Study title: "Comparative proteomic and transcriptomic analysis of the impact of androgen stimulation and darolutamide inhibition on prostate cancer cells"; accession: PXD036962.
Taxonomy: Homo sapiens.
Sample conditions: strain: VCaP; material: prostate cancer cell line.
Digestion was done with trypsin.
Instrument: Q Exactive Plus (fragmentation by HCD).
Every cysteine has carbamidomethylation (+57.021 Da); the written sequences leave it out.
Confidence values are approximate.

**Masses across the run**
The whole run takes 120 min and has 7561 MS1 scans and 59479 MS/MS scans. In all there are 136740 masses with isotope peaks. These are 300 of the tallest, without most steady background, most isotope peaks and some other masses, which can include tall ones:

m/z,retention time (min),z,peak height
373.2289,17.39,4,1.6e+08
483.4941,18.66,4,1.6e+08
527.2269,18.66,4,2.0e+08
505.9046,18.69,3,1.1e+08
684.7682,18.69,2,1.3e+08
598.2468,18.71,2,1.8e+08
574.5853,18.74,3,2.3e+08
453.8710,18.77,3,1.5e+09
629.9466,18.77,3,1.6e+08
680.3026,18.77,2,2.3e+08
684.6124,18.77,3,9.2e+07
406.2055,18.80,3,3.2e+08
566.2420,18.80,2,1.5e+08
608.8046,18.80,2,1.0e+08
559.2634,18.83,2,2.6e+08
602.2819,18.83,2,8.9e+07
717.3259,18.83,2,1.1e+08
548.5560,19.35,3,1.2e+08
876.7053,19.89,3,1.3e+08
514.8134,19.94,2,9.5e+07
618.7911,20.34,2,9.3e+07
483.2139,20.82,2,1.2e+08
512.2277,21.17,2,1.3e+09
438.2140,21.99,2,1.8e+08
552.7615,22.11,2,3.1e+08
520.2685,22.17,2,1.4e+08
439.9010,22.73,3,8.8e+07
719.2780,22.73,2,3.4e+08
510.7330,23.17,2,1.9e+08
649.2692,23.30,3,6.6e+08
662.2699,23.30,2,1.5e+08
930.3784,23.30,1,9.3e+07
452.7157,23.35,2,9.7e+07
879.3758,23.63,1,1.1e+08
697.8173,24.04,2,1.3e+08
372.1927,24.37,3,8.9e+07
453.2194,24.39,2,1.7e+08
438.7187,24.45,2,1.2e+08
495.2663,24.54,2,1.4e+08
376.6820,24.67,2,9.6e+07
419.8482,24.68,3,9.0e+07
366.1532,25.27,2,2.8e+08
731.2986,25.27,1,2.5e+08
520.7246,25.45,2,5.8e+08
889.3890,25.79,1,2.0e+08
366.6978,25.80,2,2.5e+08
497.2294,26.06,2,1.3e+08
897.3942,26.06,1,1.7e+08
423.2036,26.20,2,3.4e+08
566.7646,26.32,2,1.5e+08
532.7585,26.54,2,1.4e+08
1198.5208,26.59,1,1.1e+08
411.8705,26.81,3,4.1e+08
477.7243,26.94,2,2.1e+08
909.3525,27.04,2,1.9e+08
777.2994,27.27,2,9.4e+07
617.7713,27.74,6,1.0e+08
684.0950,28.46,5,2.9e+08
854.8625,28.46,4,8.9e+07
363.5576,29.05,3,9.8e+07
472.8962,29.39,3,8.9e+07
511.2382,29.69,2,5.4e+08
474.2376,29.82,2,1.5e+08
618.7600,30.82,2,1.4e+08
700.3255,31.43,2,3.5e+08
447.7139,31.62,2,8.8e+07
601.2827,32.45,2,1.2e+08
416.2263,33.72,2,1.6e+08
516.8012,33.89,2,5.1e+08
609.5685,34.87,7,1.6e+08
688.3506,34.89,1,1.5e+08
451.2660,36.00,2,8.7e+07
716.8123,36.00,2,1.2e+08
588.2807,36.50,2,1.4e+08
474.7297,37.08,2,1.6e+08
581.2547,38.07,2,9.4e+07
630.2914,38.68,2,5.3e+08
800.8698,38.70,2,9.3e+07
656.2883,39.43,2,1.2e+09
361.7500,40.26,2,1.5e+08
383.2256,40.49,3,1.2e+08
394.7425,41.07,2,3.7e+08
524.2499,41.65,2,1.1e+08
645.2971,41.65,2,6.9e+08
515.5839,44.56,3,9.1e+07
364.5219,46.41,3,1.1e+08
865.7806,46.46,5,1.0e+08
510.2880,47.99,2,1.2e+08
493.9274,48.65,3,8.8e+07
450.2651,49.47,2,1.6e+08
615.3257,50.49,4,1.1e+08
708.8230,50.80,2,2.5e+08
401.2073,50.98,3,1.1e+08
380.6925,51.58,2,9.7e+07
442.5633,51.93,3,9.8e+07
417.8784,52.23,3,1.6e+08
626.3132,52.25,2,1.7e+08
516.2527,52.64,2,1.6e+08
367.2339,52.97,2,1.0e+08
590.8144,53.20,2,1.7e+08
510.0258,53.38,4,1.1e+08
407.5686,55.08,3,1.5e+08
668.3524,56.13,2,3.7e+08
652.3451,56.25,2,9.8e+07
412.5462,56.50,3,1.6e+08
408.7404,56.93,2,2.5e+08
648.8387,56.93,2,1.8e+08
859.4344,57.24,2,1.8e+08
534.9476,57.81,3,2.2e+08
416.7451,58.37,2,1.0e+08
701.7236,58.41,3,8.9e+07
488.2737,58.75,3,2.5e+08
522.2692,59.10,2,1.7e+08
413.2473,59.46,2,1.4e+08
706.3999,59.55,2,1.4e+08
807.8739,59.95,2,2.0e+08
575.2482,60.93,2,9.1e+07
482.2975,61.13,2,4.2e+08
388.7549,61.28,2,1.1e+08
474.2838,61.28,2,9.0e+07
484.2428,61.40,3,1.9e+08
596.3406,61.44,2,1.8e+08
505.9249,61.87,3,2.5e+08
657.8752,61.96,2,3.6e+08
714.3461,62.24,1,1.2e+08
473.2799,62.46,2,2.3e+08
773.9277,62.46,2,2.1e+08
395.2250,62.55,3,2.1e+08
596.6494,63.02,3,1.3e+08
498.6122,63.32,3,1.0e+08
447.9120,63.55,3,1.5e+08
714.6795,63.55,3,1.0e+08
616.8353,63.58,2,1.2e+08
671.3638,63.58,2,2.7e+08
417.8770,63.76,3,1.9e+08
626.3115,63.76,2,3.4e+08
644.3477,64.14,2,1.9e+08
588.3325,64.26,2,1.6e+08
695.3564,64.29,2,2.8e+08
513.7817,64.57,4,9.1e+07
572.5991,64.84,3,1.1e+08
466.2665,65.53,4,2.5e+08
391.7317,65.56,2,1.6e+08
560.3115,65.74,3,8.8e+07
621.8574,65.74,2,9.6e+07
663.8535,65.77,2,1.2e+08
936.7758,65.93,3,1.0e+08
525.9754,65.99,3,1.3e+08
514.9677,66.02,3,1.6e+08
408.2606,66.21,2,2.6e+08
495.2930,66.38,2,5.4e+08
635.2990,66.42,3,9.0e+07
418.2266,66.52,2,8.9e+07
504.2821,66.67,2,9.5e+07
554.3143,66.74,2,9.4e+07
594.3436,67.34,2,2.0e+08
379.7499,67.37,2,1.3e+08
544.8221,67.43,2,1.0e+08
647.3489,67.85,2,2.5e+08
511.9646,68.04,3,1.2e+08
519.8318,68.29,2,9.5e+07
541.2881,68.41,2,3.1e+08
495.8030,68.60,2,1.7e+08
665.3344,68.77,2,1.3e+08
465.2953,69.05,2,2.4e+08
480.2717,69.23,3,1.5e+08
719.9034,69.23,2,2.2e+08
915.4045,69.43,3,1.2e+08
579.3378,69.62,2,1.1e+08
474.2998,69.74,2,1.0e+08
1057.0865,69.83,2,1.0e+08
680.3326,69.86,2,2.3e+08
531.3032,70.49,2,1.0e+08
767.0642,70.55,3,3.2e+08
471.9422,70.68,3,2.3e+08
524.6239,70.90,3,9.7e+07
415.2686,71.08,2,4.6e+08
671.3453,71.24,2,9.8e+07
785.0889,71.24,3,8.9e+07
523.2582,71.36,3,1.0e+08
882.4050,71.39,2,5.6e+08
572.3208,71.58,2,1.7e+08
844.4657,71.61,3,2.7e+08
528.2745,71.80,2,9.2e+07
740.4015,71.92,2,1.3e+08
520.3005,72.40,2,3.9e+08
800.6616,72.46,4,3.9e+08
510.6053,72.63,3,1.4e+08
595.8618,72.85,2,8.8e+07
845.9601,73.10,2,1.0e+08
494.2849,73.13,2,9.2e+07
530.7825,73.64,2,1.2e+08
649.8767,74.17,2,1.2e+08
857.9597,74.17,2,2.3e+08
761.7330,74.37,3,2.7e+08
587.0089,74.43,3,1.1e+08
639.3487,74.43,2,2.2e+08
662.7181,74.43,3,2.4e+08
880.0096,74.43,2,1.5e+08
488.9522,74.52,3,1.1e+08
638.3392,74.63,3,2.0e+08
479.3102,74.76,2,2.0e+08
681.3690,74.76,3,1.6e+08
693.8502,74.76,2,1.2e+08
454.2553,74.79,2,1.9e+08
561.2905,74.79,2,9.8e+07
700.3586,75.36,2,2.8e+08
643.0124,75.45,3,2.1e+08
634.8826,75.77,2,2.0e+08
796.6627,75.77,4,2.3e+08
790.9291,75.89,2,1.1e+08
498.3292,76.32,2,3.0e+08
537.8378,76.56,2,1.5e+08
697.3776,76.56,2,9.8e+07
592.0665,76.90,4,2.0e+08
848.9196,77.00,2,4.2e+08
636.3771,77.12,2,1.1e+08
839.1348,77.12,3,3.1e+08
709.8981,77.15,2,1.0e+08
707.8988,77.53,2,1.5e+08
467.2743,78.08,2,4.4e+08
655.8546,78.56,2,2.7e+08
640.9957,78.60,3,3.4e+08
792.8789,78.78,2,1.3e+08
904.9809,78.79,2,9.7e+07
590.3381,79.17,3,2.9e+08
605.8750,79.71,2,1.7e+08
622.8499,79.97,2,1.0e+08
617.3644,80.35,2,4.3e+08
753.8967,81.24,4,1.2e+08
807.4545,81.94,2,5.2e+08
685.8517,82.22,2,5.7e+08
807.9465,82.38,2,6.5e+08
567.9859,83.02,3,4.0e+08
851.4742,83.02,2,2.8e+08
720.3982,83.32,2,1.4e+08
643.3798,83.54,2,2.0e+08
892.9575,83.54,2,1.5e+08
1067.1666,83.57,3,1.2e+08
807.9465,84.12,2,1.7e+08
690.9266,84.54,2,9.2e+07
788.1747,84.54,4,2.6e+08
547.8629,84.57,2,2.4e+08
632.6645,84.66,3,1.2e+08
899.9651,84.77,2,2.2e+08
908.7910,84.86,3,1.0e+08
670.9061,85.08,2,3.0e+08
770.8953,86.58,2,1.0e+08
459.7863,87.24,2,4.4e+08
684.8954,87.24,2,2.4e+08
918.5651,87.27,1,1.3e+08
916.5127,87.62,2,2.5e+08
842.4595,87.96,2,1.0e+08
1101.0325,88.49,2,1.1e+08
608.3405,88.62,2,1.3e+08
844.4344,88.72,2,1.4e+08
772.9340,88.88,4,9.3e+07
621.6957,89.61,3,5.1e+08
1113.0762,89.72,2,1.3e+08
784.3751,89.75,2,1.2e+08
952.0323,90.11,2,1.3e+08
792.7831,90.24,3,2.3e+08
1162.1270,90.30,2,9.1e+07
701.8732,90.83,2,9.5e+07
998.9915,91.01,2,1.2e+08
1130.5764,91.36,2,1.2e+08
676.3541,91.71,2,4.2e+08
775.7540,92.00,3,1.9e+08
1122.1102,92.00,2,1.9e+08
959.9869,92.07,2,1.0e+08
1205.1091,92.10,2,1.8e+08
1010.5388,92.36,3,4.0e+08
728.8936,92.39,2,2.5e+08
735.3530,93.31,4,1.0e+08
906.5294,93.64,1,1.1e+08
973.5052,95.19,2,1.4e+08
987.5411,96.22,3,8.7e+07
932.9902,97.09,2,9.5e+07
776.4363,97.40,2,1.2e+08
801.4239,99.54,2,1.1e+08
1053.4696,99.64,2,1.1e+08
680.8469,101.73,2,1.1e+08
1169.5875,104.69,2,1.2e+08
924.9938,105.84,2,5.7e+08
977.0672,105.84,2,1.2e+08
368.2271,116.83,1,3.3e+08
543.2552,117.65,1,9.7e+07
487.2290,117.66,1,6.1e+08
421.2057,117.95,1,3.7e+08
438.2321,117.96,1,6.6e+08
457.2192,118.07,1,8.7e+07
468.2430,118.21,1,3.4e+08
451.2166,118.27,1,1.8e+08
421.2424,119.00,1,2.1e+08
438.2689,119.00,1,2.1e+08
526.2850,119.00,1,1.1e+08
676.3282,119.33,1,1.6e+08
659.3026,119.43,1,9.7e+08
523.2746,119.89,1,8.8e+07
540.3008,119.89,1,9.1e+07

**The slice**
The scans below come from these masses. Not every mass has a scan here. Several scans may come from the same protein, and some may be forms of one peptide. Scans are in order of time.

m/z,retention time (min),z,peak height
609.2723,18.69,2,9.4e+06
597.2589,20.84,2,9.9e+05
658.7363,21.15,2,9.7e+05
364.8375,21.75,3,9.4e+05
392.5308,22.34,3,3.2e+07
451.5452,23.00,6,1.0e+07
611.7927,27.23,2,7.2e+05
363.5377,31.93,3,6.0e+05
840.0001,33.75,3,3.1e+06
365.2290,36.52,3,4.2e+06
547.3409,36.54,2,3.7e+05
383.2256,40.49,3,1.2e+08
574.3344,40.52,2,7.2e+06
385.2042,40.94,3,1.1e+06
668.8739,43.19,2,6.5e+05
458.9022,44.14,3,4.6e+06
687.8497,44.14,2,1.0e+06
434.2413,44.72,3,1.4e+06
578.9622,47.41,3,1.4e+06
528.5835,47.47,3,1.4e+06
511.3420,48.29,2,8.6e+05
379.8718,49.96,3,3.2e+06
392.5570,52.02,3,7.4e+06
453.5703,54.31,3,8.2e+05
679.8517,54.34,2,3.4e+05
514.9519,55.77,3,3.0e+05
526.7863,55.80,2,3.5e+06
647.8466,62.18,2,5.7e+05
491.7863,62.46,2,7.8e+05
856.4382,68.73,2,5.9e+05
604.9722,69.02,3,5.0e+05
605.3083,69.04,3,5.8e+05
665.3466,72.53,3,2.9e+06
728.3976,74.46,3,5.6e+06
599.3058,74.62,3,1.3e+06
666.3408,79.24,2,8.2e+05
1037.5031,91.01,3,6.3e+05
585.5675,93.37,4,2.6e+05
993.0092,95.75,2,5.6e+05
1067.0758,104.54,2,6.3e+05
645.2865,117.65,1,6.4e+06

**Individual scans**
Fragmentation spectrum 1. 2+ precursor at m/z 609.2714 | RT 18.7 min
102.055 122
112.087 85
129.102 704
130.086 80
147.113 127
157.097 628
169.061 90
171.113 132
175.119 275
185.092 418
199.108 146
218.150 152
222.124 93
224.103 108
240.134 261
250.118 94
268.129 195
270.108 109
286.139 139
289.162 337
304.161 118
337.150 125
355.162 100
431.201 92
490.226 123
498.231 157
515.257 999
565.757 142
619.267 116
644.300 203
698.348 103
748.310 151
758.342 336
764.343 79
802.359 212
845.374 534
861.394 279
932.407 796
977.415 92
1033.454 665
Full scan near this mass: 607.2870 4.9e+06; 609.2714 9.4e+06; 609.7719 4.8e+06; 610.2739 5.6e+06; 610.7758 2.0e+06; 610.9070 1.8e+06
Peaks accounted for: 175.119 [y1 +R], 289.162 [y2 +N], 515.257 [y4 +PE], 644.300 [y5 +E], 758.342 [y6 +N], 845.374 [y7 +S], 932.407 [y8 +S], 1033.454 [y9 +T], 565.757 [y10++ +P], 185.092 [b2 +SP], 286.139 [b3 +T], 498.231 [y4-NH3], 268.129 [b3-H2O], 355.162 [b4-H2O], 157.097 [a2], 171.113 [internal PT-CO], 199.108 [internal PT], 102.055 [E immonium], 112.087 [R-NH3 immonium]
Top hit: SPTSSNEPENR, confident
Protein: E3 ubiquitin-protein ligase TRIM36 (TRIM36, Q9NQ86)

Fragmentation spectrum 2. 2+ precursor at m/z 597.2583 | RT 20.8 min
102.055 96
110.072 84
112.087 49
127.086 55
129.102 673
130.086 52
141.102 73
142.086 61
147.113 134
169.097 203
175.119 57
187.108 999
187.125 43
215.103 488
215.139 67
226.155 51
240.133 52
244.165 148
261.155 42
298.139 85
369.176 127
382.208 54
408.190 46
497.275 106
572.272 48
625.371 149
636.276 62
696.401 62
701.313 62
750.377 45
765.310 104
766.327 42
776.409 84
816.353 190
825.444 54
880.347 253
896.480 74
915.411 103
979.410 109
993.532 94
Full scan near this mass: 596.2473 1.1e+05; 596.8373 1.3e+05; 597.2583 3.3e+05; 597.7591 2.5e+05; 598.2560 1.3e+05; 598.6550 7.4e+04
Peaks accounted for: 147.113 [y1 +K], 261.155 [y2 +N], 408.190 [y3 +M[+15.9949]], 636.276 [y5 +NN], 765.310 [y6 +E], 880.347 [y7 +D], 979.410 [y8 +V], 215.103 [b2 +DV], 129.102 [y1-H2O], 130.086 [y1-NH3], 915.411 [y8-CH4SO], 187.108 [a2], 102.055 [E immonium]
Top hit: DVVDENNM[+15.9949]NK, confident
Protein: Neurofibromin (NF1, P21359)

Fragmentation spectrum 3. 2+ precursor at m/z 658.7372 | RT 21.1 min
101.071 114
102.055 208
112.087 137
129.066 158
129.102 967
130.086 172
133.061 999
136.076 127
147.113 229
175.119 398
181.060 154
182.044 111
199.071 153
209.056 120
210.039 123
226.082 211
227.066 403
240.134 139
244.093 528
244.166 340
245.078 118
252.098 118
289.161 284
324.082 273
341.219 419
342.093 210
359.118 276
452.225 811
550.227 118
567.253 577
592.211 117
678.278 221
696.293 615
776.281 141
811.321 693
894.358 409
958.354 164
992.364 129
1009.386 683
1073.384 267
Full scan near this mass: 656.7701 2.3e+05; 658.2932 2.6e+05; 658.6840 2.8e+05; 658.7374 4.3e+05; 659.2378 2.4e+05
Peaks accounted for: 175.119 [y1 +R], 289.161 [y2 +N], 452.225 [y3 +Y], 567.253 [y4 +D], 696.293 [y5 +E], 811.321 [y6 +D], 958.354 [y7 +M[+15.9949]], 1073.384 [y8 +D], 244.093 [b2 +DQ], 359.118 [b3 +D], 550.227 [y4-NH3], 678.278 [y5-H2O], 894.358 [y7-CH4SO], 1009.386 [y8-CH4SO], 226.082 [b2-H2O], 227.066 [b2-NH3], 342.093 [b3-NH3], 245.078 [internal DE], 101.071 [Q immonium], 102.055 [E immonium], 112.087 [R-NH3 immonium], 136.076 [Y immonium]
Top hit: DQDM[+15.9949]DEDYNR, confident
Protein: YLP motif-containing protein 1 (YLPM1, P49750)

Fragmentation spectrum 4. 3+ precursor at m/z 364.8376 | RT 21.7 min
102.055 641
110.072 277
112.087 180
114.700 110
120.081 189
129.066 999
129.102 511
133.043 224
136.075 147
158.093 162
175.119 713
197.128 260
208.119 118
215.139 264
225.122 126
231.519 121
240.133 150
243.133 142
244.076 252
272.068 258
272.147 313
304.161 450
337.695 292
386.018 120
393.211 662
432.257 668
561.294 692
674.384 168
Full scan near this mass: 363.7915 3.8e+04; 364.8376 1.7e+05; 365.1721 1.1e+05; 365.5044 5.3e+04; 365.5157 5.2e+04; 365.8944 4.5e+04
Peaks accounted for: 175.119 [y1 +R], 304.161 [y2 +E], 432.257 [y3 +K], 561.294 [y4 +E], 674.384 [y5 +L], 337.695 [y5++], 158.093 [y1-NH3], 208.119 [y3-NH3++], 272.147 [y4-H2O++], 393.211 [y6-H2O++], 272.068 [b2-H2O], 102.055 [a1], 215.139 [internal EL-CO], 225.122 [internal EL-H2O], 243.133 [internal EL], 112.087 [R-NH3 immonium], 133.043 [C(cam) immonium]
Top hit: ECELEKER, confident
Protein: Protein PRRC2C (PRRC2C, Q9Y520)

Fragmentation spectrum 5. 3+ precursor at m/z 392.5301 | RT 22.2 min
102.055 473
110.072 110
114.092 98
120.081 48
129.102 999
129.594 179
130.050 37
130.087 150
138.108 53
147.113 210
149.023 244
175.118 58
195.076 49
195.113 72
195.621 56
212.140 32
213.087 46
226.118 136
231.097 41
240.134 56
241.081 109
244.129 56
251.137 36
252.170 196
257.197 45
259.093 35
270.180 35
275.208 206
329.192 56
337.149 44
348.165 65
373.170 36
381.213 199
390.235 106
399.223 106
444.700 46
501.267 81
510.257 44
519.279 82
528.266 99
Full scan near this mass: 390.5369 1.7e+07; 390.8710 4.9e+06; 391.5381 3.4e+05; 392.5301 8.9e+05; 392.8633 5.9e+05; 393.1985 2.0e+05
Peaks accounted for: 147.113 [y1 +K], 275.208 [y2 +K], 138.108 [y2++], 390.235 [y3 +D], 195.621 [y3++], 519.279 [y4 +E], 270.180 [b2 +[+27.9949]-LK], 399.223 [b3 +E], 528.266 [b4 +E], 129.102 [y1-H2O], 130.087 [y1-NH3], 257.197 [y2-H2O], 129.594 [y2-NH3++], 501.267 [y4-H2O], 251.137 [y4-H2O++], 444.700 [y7-H2O++], 252.170 [b2-H2O], 381.213 [b3-H2O], 510.257 [b4-H2O], 114.092 [a1], 231.097 [internal EE-CO], 241.081 [internal EE-H2O], 244.129 [internal DK], 259.093 [internal EE], 373.170 [internal EDK], 102.055 [E immonium]
Top hit: [+27.9949]-LKEEEEDKK, fairly confident
Protein: Calreticulin (CALR, P27797)

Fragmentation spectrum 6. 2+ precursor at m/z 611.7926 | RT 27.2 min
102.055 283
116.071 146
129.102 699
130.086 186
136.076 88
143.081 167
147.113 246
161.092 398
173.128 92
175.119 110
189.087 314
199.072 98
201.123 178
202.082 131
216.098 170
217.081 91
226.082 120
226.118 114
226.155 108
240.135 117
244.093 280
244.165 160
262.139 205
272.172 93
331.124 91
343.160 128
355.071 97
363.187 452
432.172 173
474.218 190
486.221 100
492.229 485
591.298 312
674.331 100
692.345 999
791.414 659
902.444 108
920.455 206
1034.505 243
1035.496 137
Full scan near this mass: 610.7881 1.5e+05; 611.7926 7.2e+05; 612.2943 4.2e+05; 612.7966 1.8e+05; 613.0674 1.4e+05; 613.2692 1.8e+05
Peaks accounted for: 147.113 [y1 +K], 262.139 [y2 +D], 363.187 [y3 +T], 492.229 [y4 +E], 591.298 [y5 +V], 692.345 [y6 +T], 791.414 [y7 +V], 920.455 [y8 +E], 1034.505 [y9 +N], 189.087 [b2 +TS], 432.172 [b4 +NE], 129.102 [y1-H2O], 130.086 [y1-NH3], 474.218 [y4-H2O], 674.331 [y6-H2O], 902.444 [y8-H2O], 161.092 [a2], 173.128 [internal VT-CO], 199.072 [internal TD-H2O], 201.123 [internal VT], 202.082 [internal SN], 216.098 [internal NE-CO], 217.081 [internal TD], 226.082 [internal NE-H2O], 244.093 [internal NE], 331.124 [internal SNE], 343.160 [internal NEV], 102.055 [E immonium]
Top hit: TSNEVTVETDK, confident
Protein: Protein FAM114A2 (FAM114A2, Q9NRY5)

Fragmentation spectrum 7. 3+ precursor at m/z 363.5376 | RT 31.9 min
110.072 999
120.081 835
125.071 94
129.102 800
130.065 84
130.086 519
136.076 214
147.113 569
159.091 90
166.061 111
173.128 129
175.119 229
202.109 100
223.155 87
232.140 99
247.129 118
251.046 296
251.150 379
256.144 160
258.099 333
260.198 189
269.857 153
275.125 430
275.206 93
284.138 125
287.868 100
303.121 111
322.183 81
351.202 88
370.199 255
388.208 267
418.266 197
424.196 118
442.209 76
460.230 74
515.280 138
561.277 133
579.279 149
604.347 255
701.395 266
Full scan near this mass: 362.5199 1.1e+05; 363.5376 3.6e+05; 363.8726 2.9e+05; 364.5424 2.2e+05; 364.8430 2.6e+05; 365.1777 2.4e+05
Peaks accounted for: 147.113 [y1 +K], 260.198 [y2 +I], 418.266 [y4 +GT], 604.347 [y5 +W], 701.395 [y6 +P], 351.202 [y6++], 251.150 [b2 +IH], 388.208 [b3 +H], 129.102 [y1-H2O], 130.086 [y1-NH3], 370.199 [b3-H2O], 223.155 [a2], 247.129 [internal HH-CO], 256.144 [internal PW-CO], 275.125 [internal HH], 284.138 [internal PW], 442.209 [internal PWGT], 110.072 [H immonium], 159.091 [W immonium]
Top hit: IHHPWGTIK, confident
Protein: E3 ubiquitin-protein ligase TRIM36 (TRIM36, Q9NQ86)

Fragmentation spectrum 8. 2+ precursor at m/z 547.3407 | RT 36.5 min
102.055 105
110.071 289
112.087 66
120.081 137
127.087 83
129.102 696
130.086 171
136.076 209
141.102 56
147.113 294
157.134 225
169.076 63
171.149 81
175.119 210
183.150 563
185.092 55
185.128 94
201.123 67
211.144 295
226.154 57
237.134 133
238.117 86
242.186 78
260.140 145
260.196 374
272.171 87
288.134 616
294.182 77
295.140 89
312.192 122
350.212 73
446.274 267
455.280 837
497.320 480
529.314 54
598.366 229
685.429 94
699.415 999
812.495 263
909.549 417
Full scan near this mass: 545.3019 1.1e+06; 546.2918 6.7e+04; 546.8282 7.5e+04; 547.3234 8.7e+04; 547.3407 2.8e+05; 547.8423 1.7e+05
Peaks accounted for: 175.119 [y1 +R], 272.171 [y2 +P], 497.320 [y4 +PK], 598.366 [y5 +T], 699.415 [y6 +T], 350.212 [y6++], 812.495 [y7 +L], 909.549 [y8 +P], 455.280 [y8++], 185.128 [b2 +LA], 446.274 [y8-H2O++], 157.134 [a2], 183.150 [internal PL-CO], 211.144 [internal PL], 226.154 [internal PK], 294.182 [internal PLT-H2O], 312.192 [internal PLT], 112.087 [R-NH3 immonium]
Top hit: LAPLTTPKPR, confident
Protein: Specifically androgen-regulated gene protein (SARG, Q9BW04)

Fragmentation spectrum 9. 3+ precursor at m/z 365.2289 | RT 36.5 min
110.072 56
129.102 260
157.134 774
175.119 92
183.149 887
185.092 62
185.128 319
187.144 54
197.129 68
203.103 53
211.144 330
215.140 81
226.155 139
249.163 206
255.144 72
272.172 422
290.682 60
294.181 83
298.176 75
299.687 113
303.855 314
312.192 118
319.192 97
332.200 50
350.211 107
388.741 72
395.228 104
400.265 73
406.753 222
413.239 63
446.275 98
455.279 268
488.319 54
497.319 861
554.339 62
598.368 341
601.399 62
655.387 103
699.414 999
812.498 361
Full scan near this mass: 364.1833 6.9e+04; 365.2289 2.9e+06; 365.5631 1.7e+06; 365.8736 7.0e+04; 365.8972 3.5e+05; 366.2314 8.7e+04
The same neutral mass as scan 8, in a different charge state and at about the same time. Recurring here: that scan's y1, y2, y4, y5, y6, y6++, y7 and y8++.
Peaks accounted for: 175.119 [y1 +R], 272.172 [y2 +P], 400.265 [y3 +K], 497.319 [y4 +P], 249.163 [y4++], 598.368 [y5 +T], 299.687 [y5++], 699.414 [y6 +T], 350.211 [y6++], 812.498 [y7 +L], 406.753 [y7++], 455.279 [y8++ +P], 303.855 [y8+++], 185.128 [b2 +LA], 255.144 [y2-NH3], 290.682 [y5-H2O++], 446.275 [y8-H2O++], 157.134 [a2], 183.149 [internal PL-CO], 185.092 [internal TT-H2O], 187.144 [internal LT-CO], 197.129 [internal LT-H2O], 203.103 [internal TT], 211.144 [internal PL], 215.140 [internal LT], 226.155 [internal PK], 294.181 [internal PLT-H2O], 312.192 [internal PLT], 413.239 [internal PLTT]
Top hit: LAPLTTPKPR, confident
Protein: Specifically androgen-regulated gene protein (SARG, Q9BW04)

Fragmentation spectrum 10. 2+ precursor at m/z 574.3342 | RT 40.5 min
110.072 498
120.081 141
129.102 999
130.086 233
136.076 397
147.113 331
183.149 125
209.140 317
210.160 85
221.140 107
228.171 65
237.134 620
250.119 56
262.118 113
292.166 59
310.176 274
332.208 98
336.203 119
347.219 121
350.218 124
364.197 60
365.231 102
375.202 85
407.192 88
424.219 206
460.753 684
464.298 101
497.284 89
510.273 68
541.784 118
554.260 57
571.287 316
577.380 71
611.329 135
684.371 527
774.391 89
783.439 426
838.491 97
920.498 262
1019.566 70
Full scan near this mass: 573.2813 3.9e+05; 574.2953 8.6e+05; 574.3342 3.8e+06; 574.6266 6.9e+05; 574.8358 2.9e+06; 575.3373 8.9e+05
Peaks accounted for: 147.113 [y1 +K], 310.176 [y2 +Y], 424.219 [y3 +N], 571.287 [y4 +F], 684.371 [y5 +I], 783.439 [y6 +V], 920.498 [y7 +H], 460.753 [y7++], 1019.566 [y8 +V], 228.171 [b2 +KV], 365.231 [b3 +H], 464.298 [b4 +V], 577.380 [b5 +I], 838.491 [b7 +FN], 129.102 [y1-H2O], 130.086 [y1-NH3], 292.166 [y2-H2O], 407.192 [y3-NH3], 554.260 [y4-NH3], 210.160 [b2-H2O], 347.219 [b3-H2O], 209.140 [internal VH-CO], 237.134 [internal VH], 262.118 [internal FN], 336.203 [internal VHV], 350.218 [internal HVI], 375.202 [internal IFN], 497.284 [internal HVIF], 110.072 [H immonium], 120.081 [F immonium], 136.076 [Y immonium]
Top hit: KVHVIFNYK, confident
Protein: Calreticulin (CALR, P27797)

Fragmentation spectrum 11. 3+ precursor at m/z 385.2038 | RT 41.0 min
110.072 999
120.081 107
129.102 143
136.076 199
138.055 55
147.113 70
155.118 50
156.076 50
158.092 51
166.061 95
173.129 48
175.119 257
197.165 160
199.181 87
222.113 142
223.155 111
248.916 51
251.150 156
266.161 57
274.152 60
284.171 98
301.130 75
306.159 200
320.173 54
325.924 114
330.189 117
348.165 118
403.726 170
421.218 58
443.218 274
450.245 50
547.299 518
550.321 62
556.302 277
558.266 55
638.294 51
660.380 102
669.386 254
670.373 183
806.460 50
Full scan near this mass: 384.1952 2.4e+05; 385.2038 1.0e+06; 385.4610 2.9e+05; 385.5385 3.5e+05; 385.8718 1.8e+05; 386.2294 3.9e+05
Peaks accounted for: 175.119 [y1 +R], 306.159 [y2 +M], 443.218 [y3 +H], 222.113 [y3++], 556.302 [y4 +I], 669.386 [y5 +L], 403.726 [y6++ +H], 158.092 [y1-NH3], 421.218 [b4-CH4SO], 223.155 [internal IH-CO], 251.150 [internal IH], 110.072 [H immonium]
Top hit: M[+15.9949]SIHLIHMR, confident
Protein: HIG1 domain family member 1A, mitochondrial (HIGD1A, Q9Y241) (or a close relative)

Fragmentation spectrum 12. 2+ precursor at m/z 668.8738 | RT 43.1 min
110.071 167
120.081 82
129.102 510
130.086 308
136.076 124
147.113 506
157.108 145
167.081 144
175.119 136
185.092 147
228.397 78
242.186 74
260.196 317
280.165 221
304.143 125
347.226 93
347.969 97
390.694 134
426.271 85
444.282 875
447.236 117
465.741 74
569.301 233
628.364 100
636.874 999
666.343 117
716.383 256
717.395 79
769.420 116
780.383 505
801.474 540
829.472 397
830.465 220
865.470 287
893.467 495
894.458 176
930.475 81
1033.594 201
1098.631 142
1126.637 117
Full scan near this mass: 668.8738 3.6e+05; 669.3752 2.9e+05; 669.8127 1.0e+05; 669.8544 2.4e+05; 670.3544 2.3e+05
Peaks accounted for: 147.113 [y1 +K], 260.196 [y2 +L], 347.226 [y3 +S], 444.282 [y4 +P], 1033.594 [y10], 304.143 [b2 +RM[+15.9949]], 666.343 [b6], 780.383 [b7 +N], 390.694 [b7++], 893.467 [b8 +L], 447.236 [b8++], 129.102 [y1-H2O], 130.086 [y1-NH3], 242.186 [y2-H2O], 426.271 [y4-H2O], 716.383 [b7-CH4SO], 829.472 [b8-CH4SO], 1126.637 [b11-CH4SO], 865.470 [a8], 636.874 [p-CH4SO++], 167.081 [internal PS-H2O], 185.092 [internal PS]
Top hit: RM[+15.9949]PPPANLPSLK, confident
Protein: Protein PRRC2C (PRRC2C, Q9Y520) (or a close relative)

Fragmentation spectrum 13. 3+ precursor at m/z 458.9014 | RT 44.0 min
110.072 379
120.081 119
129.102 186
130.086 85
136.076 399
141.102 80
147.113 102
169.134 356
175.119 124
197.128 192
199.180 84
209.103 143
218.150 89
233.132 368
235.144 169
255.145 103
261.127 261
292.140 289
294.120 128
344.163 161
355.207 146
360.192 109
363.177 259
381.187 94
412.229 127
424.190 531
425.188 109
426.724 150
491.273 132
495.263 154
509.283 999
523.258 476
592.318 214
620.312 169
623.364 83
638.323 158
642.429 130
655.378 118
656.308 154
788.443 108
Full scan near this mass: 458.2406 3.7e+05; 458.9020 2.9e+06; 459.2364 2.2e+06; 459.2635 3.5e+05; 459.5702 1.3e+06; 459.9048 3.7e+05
Peaks accounted for: 147.113 [y1 +K], 218.150 [y2 +A], 355.207 [y3 +H], 412.229 [y4 +G], 509.283 [y5 +P], 255.145 [y5++], 426.724 [y8++ +PVM[+15.9949]], 261.127 [b2 +M[+15.9949]L], 424.190 [b3 +Y], 523.258 [b4 +V], 620.312 [b5 +P], 129.102 [y1-H2O], 130.086 [y1-NH3], 788.443 [y8-CH4SO], 197.128 [b2-CH4SO], 360.192 [b3-CH4SO], 655.378 [b6-CH4SO], 233.132 [a2], 495.263 [a4], 592.318 [a5], 209.103 [internal HA], 292.140 [internal PGH], 344.163 [internal PVM[+15.9949]], 363.177 [internal PGHA], 110.072 [H immonium], 136.076 [Y immonium]
Top hit: M[+15.9949]LYVPVM[+15.9949]PGHAK, confident
Protein: Ubiquitin-like modifier-activating enzyme 6 (UBA6, A0AVT1)

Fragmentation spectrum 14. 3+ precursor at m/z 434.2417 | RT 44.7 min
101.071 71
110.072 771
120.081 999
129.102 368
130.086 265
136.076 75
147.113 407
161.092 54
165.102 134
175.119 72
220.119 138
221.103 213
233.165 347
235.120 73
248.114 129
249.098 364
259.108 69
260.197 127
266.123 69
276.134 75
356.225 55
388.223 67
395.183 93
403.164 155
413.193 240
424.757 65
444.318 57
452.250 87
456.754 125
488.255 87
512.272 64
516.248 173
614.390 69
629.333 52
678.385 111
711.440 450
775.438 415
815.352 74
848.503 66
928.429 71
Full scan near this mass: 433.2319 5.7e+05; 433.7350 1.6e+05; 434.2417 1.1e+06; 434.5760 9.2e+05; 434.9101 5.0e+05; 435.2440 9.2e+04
Peaks accounted for: 147.113 [y1 +K], 260.197 [y2 +I], 444.318 [y4 +AI], 678.385 [y6 +SM[+15.9949]], 775.438 [y7 +P], 388.223 [y7++], 456.754 [y8++ +H], 928.429 [b8], 129.102 [y1-H2O], 130.086 [y1-NH3], 614.390 [y6-CH4SO], 711.440 [y7-CH4SO], 356.225 [y7-CH4SO++], 848.503 [y8-CH4SO], 512.272 [y9-NH3++], 233.165 [a2], 235.120 [internal HP], 266.123 [internal QH], 276.134 [internal FQ], 403.164 [internal PSM[+15.9949]A], 413.193 [internal FQH], 516.248 [internal PSM[+15.9949]AI], 629.333 [internal PSM[+15.9949]AII], 101.071 [Q immonium], 110.072 [H immonium], 120.081 [F immonium]
Top hit: LFQHPSM[+15.9949]AIIK, confident
Protein: DnaJ homolog subfamily C member 13 (DNAJC13, O75165)

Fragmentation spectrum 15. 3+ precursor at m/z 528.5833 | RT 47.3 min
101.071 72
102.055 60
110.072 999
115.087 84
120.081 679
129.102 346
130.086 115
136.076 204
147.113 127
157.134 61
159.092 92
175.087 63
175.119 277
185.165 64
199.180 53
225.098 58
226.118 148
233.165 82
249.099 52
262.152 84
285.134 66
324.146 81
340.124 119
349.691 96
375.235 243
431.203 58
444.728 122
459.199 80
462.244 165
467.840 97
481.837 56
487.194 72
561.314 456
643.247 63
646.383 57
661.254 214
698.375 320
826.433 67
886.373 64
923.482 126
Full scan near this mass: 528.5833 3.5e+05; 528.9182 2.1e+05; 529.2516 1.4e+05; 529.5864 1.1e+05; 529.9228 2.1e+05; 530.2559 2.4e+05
Peaks accounted for: 175.119 [y1 +R], 262.152 [y2 +S], 375.235 [y3 +L], 561.314 [y4 +W], 698.375 [y5 +H], 349.691 [y5++], 826.433 [y6 +Q], 923.482 [y7 +P], 462.244 [y7++], 459.199 [b4], 661.254 [b6 +SD], 886.373 [b8 +PQ], 643.247 [b6-H2O], 431.203 [a4], 225.098 [internal HS], 226.118 [internal PQ], 285.134 [internal FH], 324.146 [internal HW], 340.124 [internal HSD], 487.194 [internal FHSD], 101.071 [Q immonium], 110.072 [H immonium], 120.081 [F immonium], 159.092 [W immonium]
Top hit: SSFHSDPQHWLSR, confident
Protein: Specifically androgen-regulated gene protein (SARG, Q9BW04)

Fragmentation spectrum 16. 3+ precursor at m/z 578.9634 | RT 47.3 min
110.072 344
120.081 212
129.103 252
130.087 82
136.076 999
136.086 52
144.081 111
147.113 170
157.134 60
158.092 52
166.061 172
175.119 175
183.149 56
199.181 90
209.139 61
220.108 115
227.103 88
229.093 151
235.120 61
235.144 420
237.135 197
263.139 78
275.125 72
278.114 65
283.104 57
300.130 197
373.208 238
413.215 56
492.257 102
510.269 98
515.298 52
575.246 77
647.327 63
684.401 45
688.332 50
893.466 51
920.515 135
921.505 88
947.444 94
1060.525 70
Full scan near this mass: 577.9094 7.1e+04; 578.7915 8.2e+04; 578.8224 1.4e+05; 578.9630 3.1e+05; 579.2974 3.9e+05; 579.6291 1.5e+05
Peaks accounted for: 147.113 [y1 +K], 373.208 [y3 +PE], 510.269 [y4 +H], 647.327 [y5 +H], 947.444 [y7 +NW], 1060.525 [y8 +I], 263.139 [b2 +VY], 129.103 [y1-H2O], 130.087 [y1-NH3], 492.257 [y4-H2O], 235.144 [a2], 227.103 [internal PE], 229.093 [internal NN], 235.120 [internal HP], 275.125 [internal HH], 278.114 [internal YN], 300.130 [internal NNA], 413.215 [internal NNAL], 575.246 [internal NWHH], 110.072 [H immonium], 136.076 [Y immonium]
Top hit: VYNNALINWHHPEK, confident
Protein: E3 ubiquitin-protein ligase TRIM36 (TRIM36, Q9NQ86)

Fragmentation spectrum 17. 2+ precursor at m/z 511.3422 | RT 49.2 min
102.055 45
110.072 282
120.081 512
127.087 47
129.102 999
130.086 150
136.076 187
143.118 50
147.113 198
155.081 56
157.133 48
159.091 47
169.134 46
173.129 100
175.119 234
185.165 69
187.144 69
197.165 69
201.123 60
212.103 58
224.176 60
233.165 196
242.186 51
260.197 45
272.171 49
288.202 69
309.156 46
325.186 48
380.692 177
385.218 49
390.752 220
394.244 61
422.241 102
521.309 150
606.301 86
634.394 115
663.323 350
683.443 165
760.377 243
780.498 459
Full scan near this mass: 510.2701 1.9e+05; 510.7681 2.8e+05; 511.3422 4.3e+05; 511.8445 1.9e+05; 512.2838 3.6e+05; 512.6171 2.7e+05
Peaks accounted for: 147.113 [y1 +K], 260.197 [y2 +L], 683.443 [y6], 780.498 [y7 +P], 390.752 [y7++], 242.186 [b2 +KL], 129.102 [y1-H2O], 130.086 [y1-NH3], 224.176 [b2-H2O], 309.156 [internal PPN], 325.186 [internal PNI], 422.241 [internal LPPN], 521.309 [internal PPNIV], 634.394 [internal PPNIVL]
Top hit: KLPPNIVLK, confident
Protein: Specifically androgen-regulated gene protein (SARG, Q9BW04)

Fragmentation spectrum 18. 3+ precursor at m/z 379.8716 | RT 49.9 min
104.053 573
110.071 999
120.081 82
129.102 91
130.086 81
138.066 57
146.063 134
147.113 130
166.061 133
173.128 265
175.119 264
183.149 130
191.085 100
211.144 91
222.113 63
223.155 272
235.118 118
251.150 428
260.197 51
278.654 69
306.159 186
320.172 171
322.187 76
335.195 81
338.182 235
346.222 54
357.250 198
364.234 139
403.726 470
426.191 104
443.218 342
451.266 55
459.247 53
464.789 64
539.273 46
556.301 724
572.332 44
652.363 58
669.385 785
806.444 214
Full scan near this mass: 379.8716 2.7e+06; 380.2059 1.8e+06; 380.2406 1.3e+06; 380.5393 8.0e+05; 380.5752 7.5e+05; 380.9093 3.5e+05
Compared with scan 11, this peptide measures about 16.00 Da lighter. The peaks in common include that scan's y1, y2, y3, y3++, y4, y5 and y6++.
Peaks accounted for: 175.119 [y1 +R], 306.159 [y2 +M], 443.218 [y3 +H], 222.113 [y3++], 556.301 [y4 +I], 278.654 [y4++], 669.385 [y5 +L], 335.195 [y5++], 806.444 [y6 +H], 403.726 [y6++], 426.191 [y3-NH3], 539.273 [y4-NH3], 652.363 [y5-NH3], 191.085 [a2], 223.155 [internal IH-CO], 251.150 [internal IH], 320.172 [internal SIH-H2O], 338.182 [internal SIH], 364.234 [internal IHL], 451.266 [internal SIHL], 104.053 [M immonium], 110.071 [H immonium]
Top hit: MSIHLIHMR, confident
Protein: HIG1 domain family member 1A, mitochondrial (HIGD1A, Q9Y241) (or a close relative)

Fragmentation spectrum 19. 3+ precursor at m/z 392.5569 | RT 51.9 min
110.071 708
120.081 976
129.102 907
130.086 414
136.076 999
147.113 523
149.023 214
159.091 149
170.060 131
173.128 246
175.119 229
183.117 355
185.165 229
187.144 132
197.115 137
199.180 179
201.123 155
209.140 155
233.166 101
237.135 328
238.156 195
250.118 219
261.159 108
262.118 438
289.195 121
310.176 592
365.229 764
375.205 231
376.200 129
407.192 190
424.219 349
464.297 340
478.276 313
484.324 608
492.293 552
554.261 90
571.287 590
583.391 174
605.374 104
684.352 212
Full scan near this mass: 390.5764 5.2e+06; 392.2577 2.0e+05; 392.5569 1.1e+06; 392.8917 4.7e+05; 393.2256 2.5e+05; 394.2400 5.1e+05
Peaks accounted for: 147.113 [y1 +K], 310.176 [y2 +Y], 424.219 [y3 +N], 571.287 [y4 +F], 197.115 [b3++ +[+27.9949]-KVH], 492.293 [b4 +V], 605.374 [b5 +I], 130.086 [y1-NH3], 407.192 [y3-NH3], 554.261 [y4-NH3], 238.156 [b2-H2O], 376.200 [b3-NH3], 129.102 [a1], 365.229 [a3], 464.297 [a4], 209.140 [internal VH-CO], 233.166 [internal IF-CO], 237.135 [internal VH], 261.159 [internal IF], 262.118 [internal FN], 375.205 [internal IFN], 110.071 [H immonium], 120.081 [F immonium], 136.076 [Y immonium]
Top hit: [+27.9949]-KVHVIFNYK, doubtful
Protein: Calreticulin (CALR, P27797), if the peptide is right

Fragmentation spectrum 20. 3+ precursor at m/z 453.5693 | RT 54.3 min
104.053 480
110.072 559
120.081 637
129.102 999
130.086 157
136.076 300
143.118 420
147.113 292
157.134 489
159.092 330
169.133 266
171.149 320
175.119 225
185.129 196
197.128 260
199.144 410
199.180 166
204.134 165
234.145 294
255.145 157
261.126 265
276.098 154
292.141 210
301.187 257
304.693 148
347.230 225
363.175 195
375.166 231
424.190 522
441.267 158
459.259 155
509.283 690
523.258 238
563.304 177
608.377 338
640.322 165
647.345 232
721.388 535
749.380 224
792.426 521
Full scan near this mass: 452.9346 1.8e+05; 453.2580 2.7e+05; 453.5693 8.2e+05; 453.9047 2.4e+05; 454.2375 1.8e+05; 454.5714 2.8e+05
Against scan 13, the neutral mass is about 16.00 Da lighter. Recurring here: scan 13's b2, b3, b4, y1, y5 and y5++.
Peaks accounted for: 147.113 [y1 +K], 509.283 [y5], 255.145 [y5++], 640.322 [y6 +M], 261.126 [b2 +M[+15.9949]L], 424.190 [b3 +Y], 523.258 [b4 +V], 129.102 [y1-H2O], 130.086 [y1-NH3], 197.128 [b2-CH4SO], 459.259 [b4-CH4SO], 292.141 [internal PGH], 363.175 [internal PGHA], 104.053 [M immonium], 110.072 [H immonium], 136.076 [Y immonium]
Top hit: M[+15.9949]LYVPVMPGHAK, confident
Protein: Ubiquitin-like modifier-activating enzyme 6 (UBA6, A0AVT1)

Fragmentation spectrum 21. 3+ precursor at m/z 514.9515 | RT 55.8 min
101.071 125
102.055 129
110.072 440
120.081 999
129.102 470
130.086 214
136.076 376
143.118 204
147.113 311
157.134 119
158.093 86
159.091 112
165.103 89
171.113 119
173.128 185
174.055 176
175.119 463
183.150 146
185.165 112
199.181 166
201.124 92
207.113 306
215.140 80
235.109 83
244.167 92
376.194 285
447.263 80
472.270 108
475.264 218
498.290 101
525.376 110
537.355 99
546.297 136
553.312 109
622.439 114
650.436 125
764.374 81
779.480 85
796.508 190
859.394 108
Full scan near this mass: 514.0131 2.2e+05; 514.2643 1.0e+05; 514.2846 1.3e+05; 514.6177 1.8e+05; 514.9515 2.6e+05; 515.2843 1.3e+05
Peaks accounted for: 175.119 [y1 +R], 376.194 [y3 +SN], 475.264 [y4 +V], 546.297 [y5 +A], 764.374 [y6 +W[+31.9898]], 537.355 [b5], 650.436 [b6 +L], 779.480 [b7 +E], 158.093 [y1-NH3], 185.165 [a2], 622.439 [a6], 102.055 [E immonium], 159.091 [W immonium]
Top hit: VLRPALEW[+31.9898]AVSNR, fairly confident
Protein: E3 ubiquitin-protein transferase RMND5A (RMND5A, Q9H871)

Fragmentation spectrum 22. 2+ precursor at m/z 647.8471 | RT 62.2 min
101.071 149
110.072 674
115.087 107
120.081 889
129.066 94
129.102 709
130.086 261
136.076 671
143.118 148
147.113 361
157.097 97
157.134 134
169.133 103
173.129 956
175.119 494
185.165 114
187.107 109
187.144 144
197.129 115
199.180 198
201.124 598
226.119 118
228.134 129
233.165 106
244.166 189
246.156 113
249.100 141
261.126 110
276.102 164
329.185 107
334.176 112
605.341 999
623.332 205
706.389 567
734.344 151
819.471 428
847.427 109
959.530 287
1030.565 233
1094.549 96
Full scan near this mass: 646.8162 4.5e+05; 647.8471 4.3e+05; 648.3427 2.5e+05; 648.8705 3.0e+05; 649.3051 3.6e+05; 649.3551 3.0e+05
Peaks accounted for: 175.119 [y1 +R], 246.156 [y2 +A], 605.341 [y5 +PYV], 706.389 [y6 +T], 819.471 [y7 +L], 201.124 [b2 +SL], 329.185 [b4 +AG], 959.530 [y9-CH4SO], 1030.565 [y10-CH4SO], 173.129 [a2], 244.166 [a3], 101.071 [internal AG-CO], 129.066 [internal AG], 261.126 [internal M[+15.9949]L], 276.102 [internal AGM[+15.9949]], 334.176 [internal YVA], 136.076 [Y immonium]
Top hit: SLAGM[+15.9949]LTPYVAR, confident
Protein: DnaJ homolog subfamily C member 13 (DNAJC13, O75165)

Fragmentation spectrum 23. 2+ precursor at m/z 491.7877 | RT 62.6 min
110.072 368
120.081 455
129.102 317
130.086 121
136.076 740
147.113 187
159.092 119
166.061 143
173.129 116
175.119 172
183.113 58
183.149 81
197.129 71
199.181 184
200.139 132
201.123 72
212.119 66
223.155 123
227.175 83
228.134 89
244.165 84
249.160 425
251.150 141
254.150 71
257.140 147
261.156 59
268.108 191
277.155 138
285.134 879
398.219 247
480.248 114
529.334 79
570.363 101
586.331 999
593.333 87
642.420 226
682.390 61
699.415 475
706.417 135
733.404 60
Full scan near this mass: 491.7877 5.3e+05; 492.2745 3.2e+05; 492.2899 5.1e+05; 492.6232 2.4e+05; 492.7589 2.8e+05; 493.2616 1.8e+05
Peaks accounted for: 147.113 [y1 +K], 480.248 [y4 +SM[+15.9949]V], 593.333 [y5 +L], 706.417 [y6 +L], 277.155 [b2 +YL], 129.102 [y1-H2O], 130.086 [y1-NH3], 529.334 [y5-CH4SO], 642.420 [y6-CH4SO], 249.160 [a2], 136.076 [Y immonium]
Top hit: YLLLSM[+15.9949]VK, confident
Protein: Neurofibromin (NF1, P21359)

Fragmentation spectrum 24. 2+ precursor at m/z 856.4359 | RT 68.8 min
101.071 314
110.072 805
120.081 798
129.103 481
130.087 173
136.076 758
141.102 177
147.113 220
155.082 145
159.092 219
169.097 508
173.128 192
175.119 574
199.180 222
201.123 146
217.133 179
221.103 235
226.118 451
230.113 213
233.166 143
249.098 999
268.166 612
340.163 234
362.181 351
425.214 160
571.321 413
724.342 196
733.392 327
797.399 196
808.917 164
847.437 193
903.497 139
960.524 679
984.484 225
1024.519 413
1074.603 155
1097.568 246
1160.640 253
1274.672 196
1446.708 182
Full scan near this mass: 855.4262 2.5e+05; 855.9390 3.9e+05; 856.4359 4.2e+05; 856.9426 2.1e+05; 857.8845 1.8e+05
Peaks accounted for: 175.119 [y1 +R], 797.399 [y7], 1024.519 [y10 +GAV], 960.524 [y10-CH4SO], 1160.640 [y12-CH4SO], 217.133 [a2], 847.437 [p-NH3++], 101.071 [Q immonium], 120.081 [F immonium]
Top hit: FPQNSIGAVGSAM[+15.9949]FLR with an M+1 precursor, tentative
Protein: Neurofibromin (NF1, P21359), if the peptide is right

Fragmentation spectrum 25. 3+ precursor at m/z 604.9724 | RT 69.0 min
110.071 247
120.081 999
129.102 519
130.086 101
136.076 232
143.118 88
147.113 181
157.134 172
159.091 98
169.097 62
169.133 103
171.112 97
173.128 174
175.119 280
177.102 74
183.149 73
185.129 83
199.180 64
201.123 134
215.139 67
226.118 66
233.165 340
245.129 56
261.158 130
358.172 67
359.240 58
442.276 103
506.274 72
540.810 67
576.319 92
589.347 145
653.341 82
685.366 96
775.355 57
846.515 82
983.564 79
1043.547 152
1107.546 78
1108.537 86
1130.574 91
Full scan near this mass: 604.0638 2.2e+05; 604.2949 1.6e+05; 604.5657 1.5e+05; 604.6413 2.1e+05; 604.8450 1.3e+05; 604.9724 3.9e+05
Peaks accounted for: 175.119 [y1 +R], 359.240 [y3 +AI], 506.274 [y4 +M[+15.9949]], 653.341 [y5 +F], 1107.546 [y9], 261.158 [b2 +IF], 442.276 [y4-CH4SO], 245.129 [y4-NH3++], 589.347 [y5-CH4SO], 1043.547 [y9-CH4SO], 1130.574 [y10-CH4SO], 358.172 [b3-NH3], 233.165 [a2], 120.081 [F immonium]
Top hit: IFNDKSPEEVFM[+15.9949]AIR with an M+1 precursor, fairly confident
Protein: Neurofibromin (NF1, P21359)

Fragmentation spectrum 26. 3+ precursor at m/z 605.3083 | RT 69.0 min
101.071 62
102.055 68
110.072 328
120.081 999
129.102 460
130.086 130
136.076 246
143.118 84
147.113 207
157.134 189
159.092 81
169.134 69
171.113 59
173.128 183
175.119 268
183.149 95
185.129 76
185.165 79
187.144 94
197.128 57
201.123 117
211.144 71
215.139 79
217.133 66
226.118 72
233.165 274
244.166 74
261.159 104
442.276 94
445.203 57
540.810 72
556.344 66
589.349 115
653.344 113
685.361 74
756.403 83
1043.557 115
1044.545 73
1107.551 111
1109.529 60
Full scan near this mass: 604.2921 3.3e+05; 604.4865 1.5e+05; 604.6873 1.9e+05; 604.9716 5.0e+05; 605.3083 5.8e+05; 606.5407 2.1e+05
Peaks accounted for: 175.119 [y1 +R], 653.344 [y5], 1107.551 [y9], 261.159 [b2 +IF], 442.276 [y4-CH4SO], 589.349 [y5-CH4SO], 1043.557 [y9-CH4SO], 233.165 [a2], 445.203 [internal NDKS], 102.055 [E immonium], 120.081 [F immonium]
Top hit: IFNDKSPEEVFM[+15.9949]AIR with an M+2 precursor, tentative
Protein: Neurofibromin (NF1, P21359), if the peptide is right

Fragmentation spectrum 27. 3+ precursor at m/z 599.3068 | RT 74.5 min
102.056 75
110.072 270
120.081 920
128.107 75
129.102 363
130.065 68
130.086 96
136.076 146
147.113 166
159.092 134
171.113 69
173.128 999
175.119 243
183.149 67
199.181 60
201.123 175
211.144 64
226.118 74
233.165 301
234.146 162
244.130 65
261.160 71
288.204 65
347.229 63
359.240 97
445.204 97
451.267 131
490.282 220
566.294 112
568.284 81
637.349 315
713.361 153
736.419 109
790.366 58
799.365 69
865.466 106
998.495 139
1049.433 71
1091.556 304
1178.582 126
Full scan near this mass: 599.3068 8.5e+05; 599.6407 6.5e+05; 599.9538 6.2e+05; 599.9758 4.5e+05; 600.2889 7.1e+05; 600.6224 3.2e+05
Peaks accounted for: 175.119 [y1 +R], 288.204 [y2 +I], 359.240 [y3 +A], 490.282 [y4 +M], 637.349 [y5 +F], 736.419 [y6 +V], 865.466 [y7 +E], 1091.556 [y9 +PE], 1178.582 [y10 +S], 261.160 [b2 +IF], 233.165 [a2], 244.130 [internal DK], 445.204 [internal NDKS], 102.056 [E immonium], 120.081 [F immonium]
Top hit: IFNDKSPEEVFMAIR, confident
Protein: Neurofibromin (NF1, P21359)

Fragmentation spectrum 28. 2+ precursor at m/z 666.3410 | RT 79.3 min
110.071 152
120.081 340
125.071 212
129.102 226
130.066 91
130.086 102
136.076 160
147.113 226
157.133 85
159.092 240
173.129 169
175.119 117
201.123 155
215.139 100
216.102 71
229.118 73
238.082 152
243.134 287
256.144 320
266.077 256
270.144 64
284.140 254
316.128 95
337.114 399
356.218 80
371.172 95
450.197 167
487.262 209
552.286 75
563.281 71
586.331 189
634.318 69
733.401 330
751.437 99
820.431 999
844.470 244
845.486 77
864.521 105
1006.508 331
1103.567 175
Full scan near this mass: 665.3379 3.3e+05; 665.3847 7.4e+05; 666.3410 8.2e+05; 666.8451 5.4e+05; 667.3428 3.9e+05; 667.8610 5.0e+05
Peaks accounted for: 175.119 [y1 +R], 487.262 [y5], 586.331 [y6 +V], 733.401 [y7 +F], 820.431 [y8 +S], 1006.508 [y9 +W], 1103.567 [y10 +P], 552.286 [y10++], 229.118 [b2 +ID], 201.123 [a2], 256.144 [internal PW-CO], 284.140 [internal PW], 371.172 [internal PWS], 120.081 [F immonium], 159.092 [W immonium]
Top hit: IDPWSFVSAGPR, confident
Protein: Mitogen-activated protein kinase kinase kinase 11 (MAP3K11, Q16584)

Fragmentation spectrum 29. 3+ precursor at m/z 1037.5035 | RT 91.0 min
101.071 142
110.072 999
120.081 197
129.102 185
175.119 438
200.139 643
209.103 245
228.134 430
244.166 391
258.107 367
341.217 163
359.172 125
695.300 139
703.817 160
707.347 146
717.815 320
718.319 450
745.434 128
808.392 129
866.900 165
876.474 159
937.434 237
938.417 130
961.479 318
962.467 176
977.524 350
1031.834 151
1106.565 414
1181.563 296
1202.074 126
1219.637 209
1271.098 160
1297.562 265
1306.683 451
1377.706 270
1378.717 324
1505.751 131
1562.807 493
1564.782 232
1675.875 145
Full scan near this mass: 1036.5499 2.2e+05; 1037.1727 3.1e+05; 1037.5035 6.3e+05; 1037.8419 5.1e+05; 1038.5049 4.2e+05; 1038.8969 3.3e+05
Peaks accounted for: 175.119 [y1 +R], 745.434 [y6], 876.474 [y7 +M], 977.524 [y8 +T], 1106.565 [y9 +E], 1219.637 [y10 +I], 1306.683 [y11 +S], 1377.706 [y12 +A], 1505.751 [y13 +Q], 1562.807 [y14 +G], 1675.875 [y15 +L], 1202.074 [y22++], 228.134 [b2 +NL], 341.217 [b3 +L], 707.347 [b6 +DNH], 808.392 [b7 +T], 937.434 [b8 +E], 1297.562 [b12], 717.815 [b13++ +H], 866.900 [b16++ +LGQ], 200.139 [a2], 359.172 [internal MLN], 101.071 [Q immonium], 110.072 [H immonium], 718.319 [b13++ isotope], 1378.717 [y12 isotope]
Top hit: NLLDNHTEGSSEHLGQASIETMMLNLVR with an M+1 precursor, confident
Protein: Neurofibromin (NF1, P21359)

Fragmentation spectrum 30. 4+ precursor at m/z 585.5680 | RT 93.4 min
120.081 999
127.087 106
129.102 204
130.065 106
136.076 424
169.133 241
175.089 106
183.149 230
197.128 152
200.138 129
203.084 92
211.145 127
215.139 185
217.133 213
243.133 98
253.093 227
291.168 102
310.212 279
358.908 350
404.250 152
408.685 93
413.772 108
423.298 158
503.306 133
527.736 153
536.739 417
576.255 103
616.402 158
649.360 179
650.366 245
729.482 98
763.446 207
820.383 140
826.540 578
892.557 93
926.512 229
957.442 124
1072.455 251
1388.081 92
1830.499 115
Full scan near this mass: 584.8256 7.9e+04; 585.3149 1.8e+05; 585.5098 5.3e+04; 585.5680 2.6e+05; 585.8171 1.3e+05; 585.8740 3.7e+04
Peaks accounted for: 291.168 [y3 +GSK], 404.250 [y4 +I], 616.402 [y6 +VI], 729.482 [y7 +L], 826.540 [y8 +P], 413.772 [y8++], 253.093 [b2 +DH], 957.442 [b8], 536.739 [b9++ +D], 129.102 [y1-H2O], 527.736 [b9-H2O++], 576.255 [b10-H2O++], 169.133 [internal PV-CO], 183.149 [internal PL-CO], 197.128 [internal PV], 211.145 [internal PL], 215.139 [internal EL-CO], 243.133 [internal EL], 310.212 [internal VPL], 423.298 [internal PLVI], 120.081 [F immonium]
Top hit: DHPDHELIDPFPVPLVIIGSK with an M+1 precursor, fairly confident
Protein: Cytoplasmic dynein 2 light intermediate chain 1 (DYNC2LI1, Q8TCX1)

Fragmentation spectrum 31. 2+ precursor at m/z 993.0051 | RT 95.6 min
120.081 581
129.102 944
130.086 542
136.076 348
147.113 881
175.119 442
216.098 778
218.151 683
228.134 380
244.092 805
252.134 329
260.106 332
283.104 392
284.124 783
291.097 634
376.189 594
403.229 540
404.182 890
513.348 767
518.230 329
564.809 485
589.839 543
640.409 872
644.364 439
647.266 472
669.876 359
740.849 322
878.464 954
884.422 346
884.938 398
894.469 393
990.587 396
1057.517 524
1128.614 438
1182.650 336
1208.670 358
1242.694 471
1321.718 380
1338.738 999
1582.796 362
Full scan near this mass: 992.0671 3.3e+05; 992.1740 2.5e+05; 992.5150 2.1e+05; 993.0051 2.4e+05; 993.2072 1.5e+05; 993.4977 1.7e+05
Peaks accounted for: 147.113 [y1 +K], 218.151 [y2 +A], 403.229 [y4 +NA], 644.364 [y6 +LQ], 878.464 [y8 +SF], 1128.614 [y10 +HL], 564.809 [y10++], 1338.738 [y12 +PL], 669.876 [y12++], 291.097 [b2 +[+27.9949]-FD], 404.182 [b3 +L], 518.230 [b4 +N], 647.266 [b5 +E], 1582.796 [b13], 884.422 [b15++ +NA], 129.102 [y1-H2O], 130.086 [y1-NH3], 1321.718 [y12-NH3], 376.189 [a3], 216.098 [internal NE-CO], 228.134 [internal LN], 244.092 [internal NE], 120.081 [F immonium]
Top hit: [+27.9949]-FDLNEPLHLSFLQNAAK, fairly confident
Protein: Ubiquitin-like modifier-activating enzyme 6 (UBA6, A0AVT1)

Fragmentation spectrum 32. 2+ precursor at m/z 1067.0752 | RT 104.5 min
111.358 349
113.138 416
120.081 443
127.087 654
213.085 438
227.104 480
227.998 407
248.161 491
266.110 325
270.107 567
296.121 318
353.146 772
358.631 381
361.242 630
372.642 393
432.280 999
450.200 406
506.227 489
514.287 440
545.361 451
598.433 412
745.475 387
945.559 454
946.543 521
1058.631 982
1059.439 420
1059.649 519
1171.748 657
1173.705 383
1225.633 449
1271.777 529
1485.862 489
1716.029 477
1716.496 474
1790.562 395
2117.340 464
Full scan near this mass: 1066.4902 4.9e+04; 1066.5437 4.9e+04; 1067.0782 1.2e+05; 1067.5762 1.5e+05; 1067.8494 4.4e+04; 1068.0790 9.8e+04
Peaks accounted for: 248.161 [y2 +TK], 361.242 [y3 +L], 432.280 [y4 +A], 545.361 [y5 +I], 745.475 [y7 +TV], 945.559 [y9 +EA], 1058.631 [y10 +I], 1171.748 [y11 +L], 1485.862 [y14 +SQV], 270.107 [b3 +GPD], 353.146 [b4-H2O], 127.087 [a2], 213.085 [internal PD]
Top hit: GPDTYNSQVLIEATVIALTK, confident
Protein: Neurofibromin (NF1, P21359)

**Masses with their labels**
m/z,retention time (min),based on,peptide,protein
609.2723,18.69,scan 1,SPTSSNEPENR,TRIM36
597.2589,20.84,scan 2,DVVDENNM[+15.9949]NK,NF1
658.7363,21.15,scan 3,DQDM[+15.9949]DEDYNR,YLPM1
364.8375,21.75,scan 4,ECELEKER,PRRC2C
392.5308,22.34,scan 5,[+27.9949]-LKEEEEDKK,CALR
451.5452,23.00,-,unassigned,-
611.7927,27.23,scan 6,TSNEVTVETDK,FAM114A2
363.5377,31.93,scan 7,IHHPWGTIK,TRIM36
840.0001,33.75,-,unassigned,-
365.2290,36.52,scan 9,LAPLTTPKPR,SARG
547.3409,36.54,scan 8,LAPLTTPKPR,SARG
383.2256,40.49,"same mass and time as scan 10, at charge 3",KVHVIFNYK,CALR
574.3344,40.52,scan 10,KVHVIFNYK,CALR
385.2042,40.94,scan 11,M[+15.9949]SIHLIHMR,HIGD1A (or a close relative)
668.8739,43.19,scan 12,RM[+15.9949]PPPANLPSLK,PRRC2C (or a close relative)
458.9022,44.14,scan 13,M[+15.9949]LYVPVM[+15.9949]PGHAK,UBA6
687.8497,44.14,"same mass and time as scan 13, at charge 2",M[+15.9949]LYVPVM[+15.9949]PGHAK,UBA6
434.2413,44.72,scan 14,LFQHPSM[+15.9949]AIIK,DNAJC13
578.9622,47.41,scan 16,VYNNALINWHHPEK,TRIM36
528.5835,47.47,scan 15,SSFHSDPQHWLSR,SARG
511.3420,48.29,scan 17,KLPPNIVLK,SARG
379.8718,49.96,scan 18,MSIHLIHMR,HIGD1A (or a close relative)
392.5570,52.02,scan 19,[+27.9949]-KVHVIFNYK (only a guess),"CALR, if the peptide is right"
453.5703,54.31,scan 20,M[+15.9949]LYVPVMPGHAK,UBA6
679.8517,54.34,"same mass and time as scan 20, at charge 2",M[+15.9949]LYVPVMPGHAK,UBA6
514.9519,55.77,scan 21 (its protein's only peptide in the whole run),VLRPALEW[+31.9898]AVSNR,RMND5A (rests on one peptide)
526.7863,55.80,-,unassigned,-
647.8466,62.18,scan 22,SLAGM[+15.9949]LTPYVAR,DNAJC13
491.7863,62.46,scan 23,YLLLSM[+15.9949]VK,NF1
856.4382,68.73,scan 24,FPQNSIGAVGSAM[+15.9949]FLR with an M+1 precursor (only a guess),"NF1, if the peptide is right"
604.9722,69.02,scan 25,IFNDKSPEEVFM[+15.9949]AIR with an M+1 precursor,NF1
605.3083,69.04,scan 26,IFNDKSPEEVFM[+15.9949]AIR with an M+2 precursor (uncertain),"NF1, if the peptide is right"
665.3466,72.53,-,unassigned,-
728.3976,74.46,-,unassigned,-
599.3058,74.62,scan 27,IFNDKSPEEVFMAIR,NF1
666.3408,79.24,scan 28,IDPWSFVSAGPR,MAP3K11
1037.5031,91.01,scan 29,NLLDNHTEGSSEHLGQASIETMMLNLVR with an M+1 precursor,NF1
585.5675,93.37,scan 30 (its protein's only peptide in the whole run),DHPDHELIDPFPVPLVIIGSK with an M+1 precursor,DYNC2LI1 (rests on one peptide)
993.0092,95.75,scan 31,[+27.9949]-FDLNEPLHLSFLQNAAK,UBA6
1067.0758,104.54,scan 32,GPDTYNSQVLIEATVIALTK,NF1
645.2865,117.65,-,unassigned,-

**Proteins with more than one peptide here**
- Scans 1, 7 and 16: 3 peptides of E3 ubiquitin-protein ligase TRIM36 (TRIM36, Q9NQ86). These scans cover residues 185-193, 429-442 and 648-658 of its 728 residues.
- Scans 2, 23, 25, 27, 29 and 32: 5 peptides of Neurofibromin (NF1, P21359). These scans cover residues 287-296, 491-498, 970-997, 2281-2300 and 2350-2364 of its 2839 residues. Scans 24 and 26 may belong here too.
- Scans 4 and 12: 2 peptides of Protein PRRC2C (PRRC2C, Q9Y520). These scans cover residues 53-64 and 586-593 of its 2896 residues. 1 of the peptides could also come from a close relative.
- Scans 5 and 10: 2 peptides of Calreticulin (CALR, P27797). These scans cover residues 143-151 and 367-375 of its 417 residues. Scan 19 may belong here too.
- Scans 8, 9, 15 and 17: 3 peptides of Specifically androgen-regulated gene protein (SARG, Q9BW04). These scans cover residues 290-308 and 312-324 of its 601 residues.
- Scans 13, 20 and 31: 2 peptides of Ubiquitin-like modifier-activating enzyme 6 (UBA6, A0AVT1). These scans cover residues 747-763 and 992-1003 of its 1052 residues.
- Scans 14 and 22: 2 peptides of DnaJ homolog subfamily C member 13 (DNAJC13, O75165). These scans cover residues 569-579 and 1608-1619 of its 2243 residues.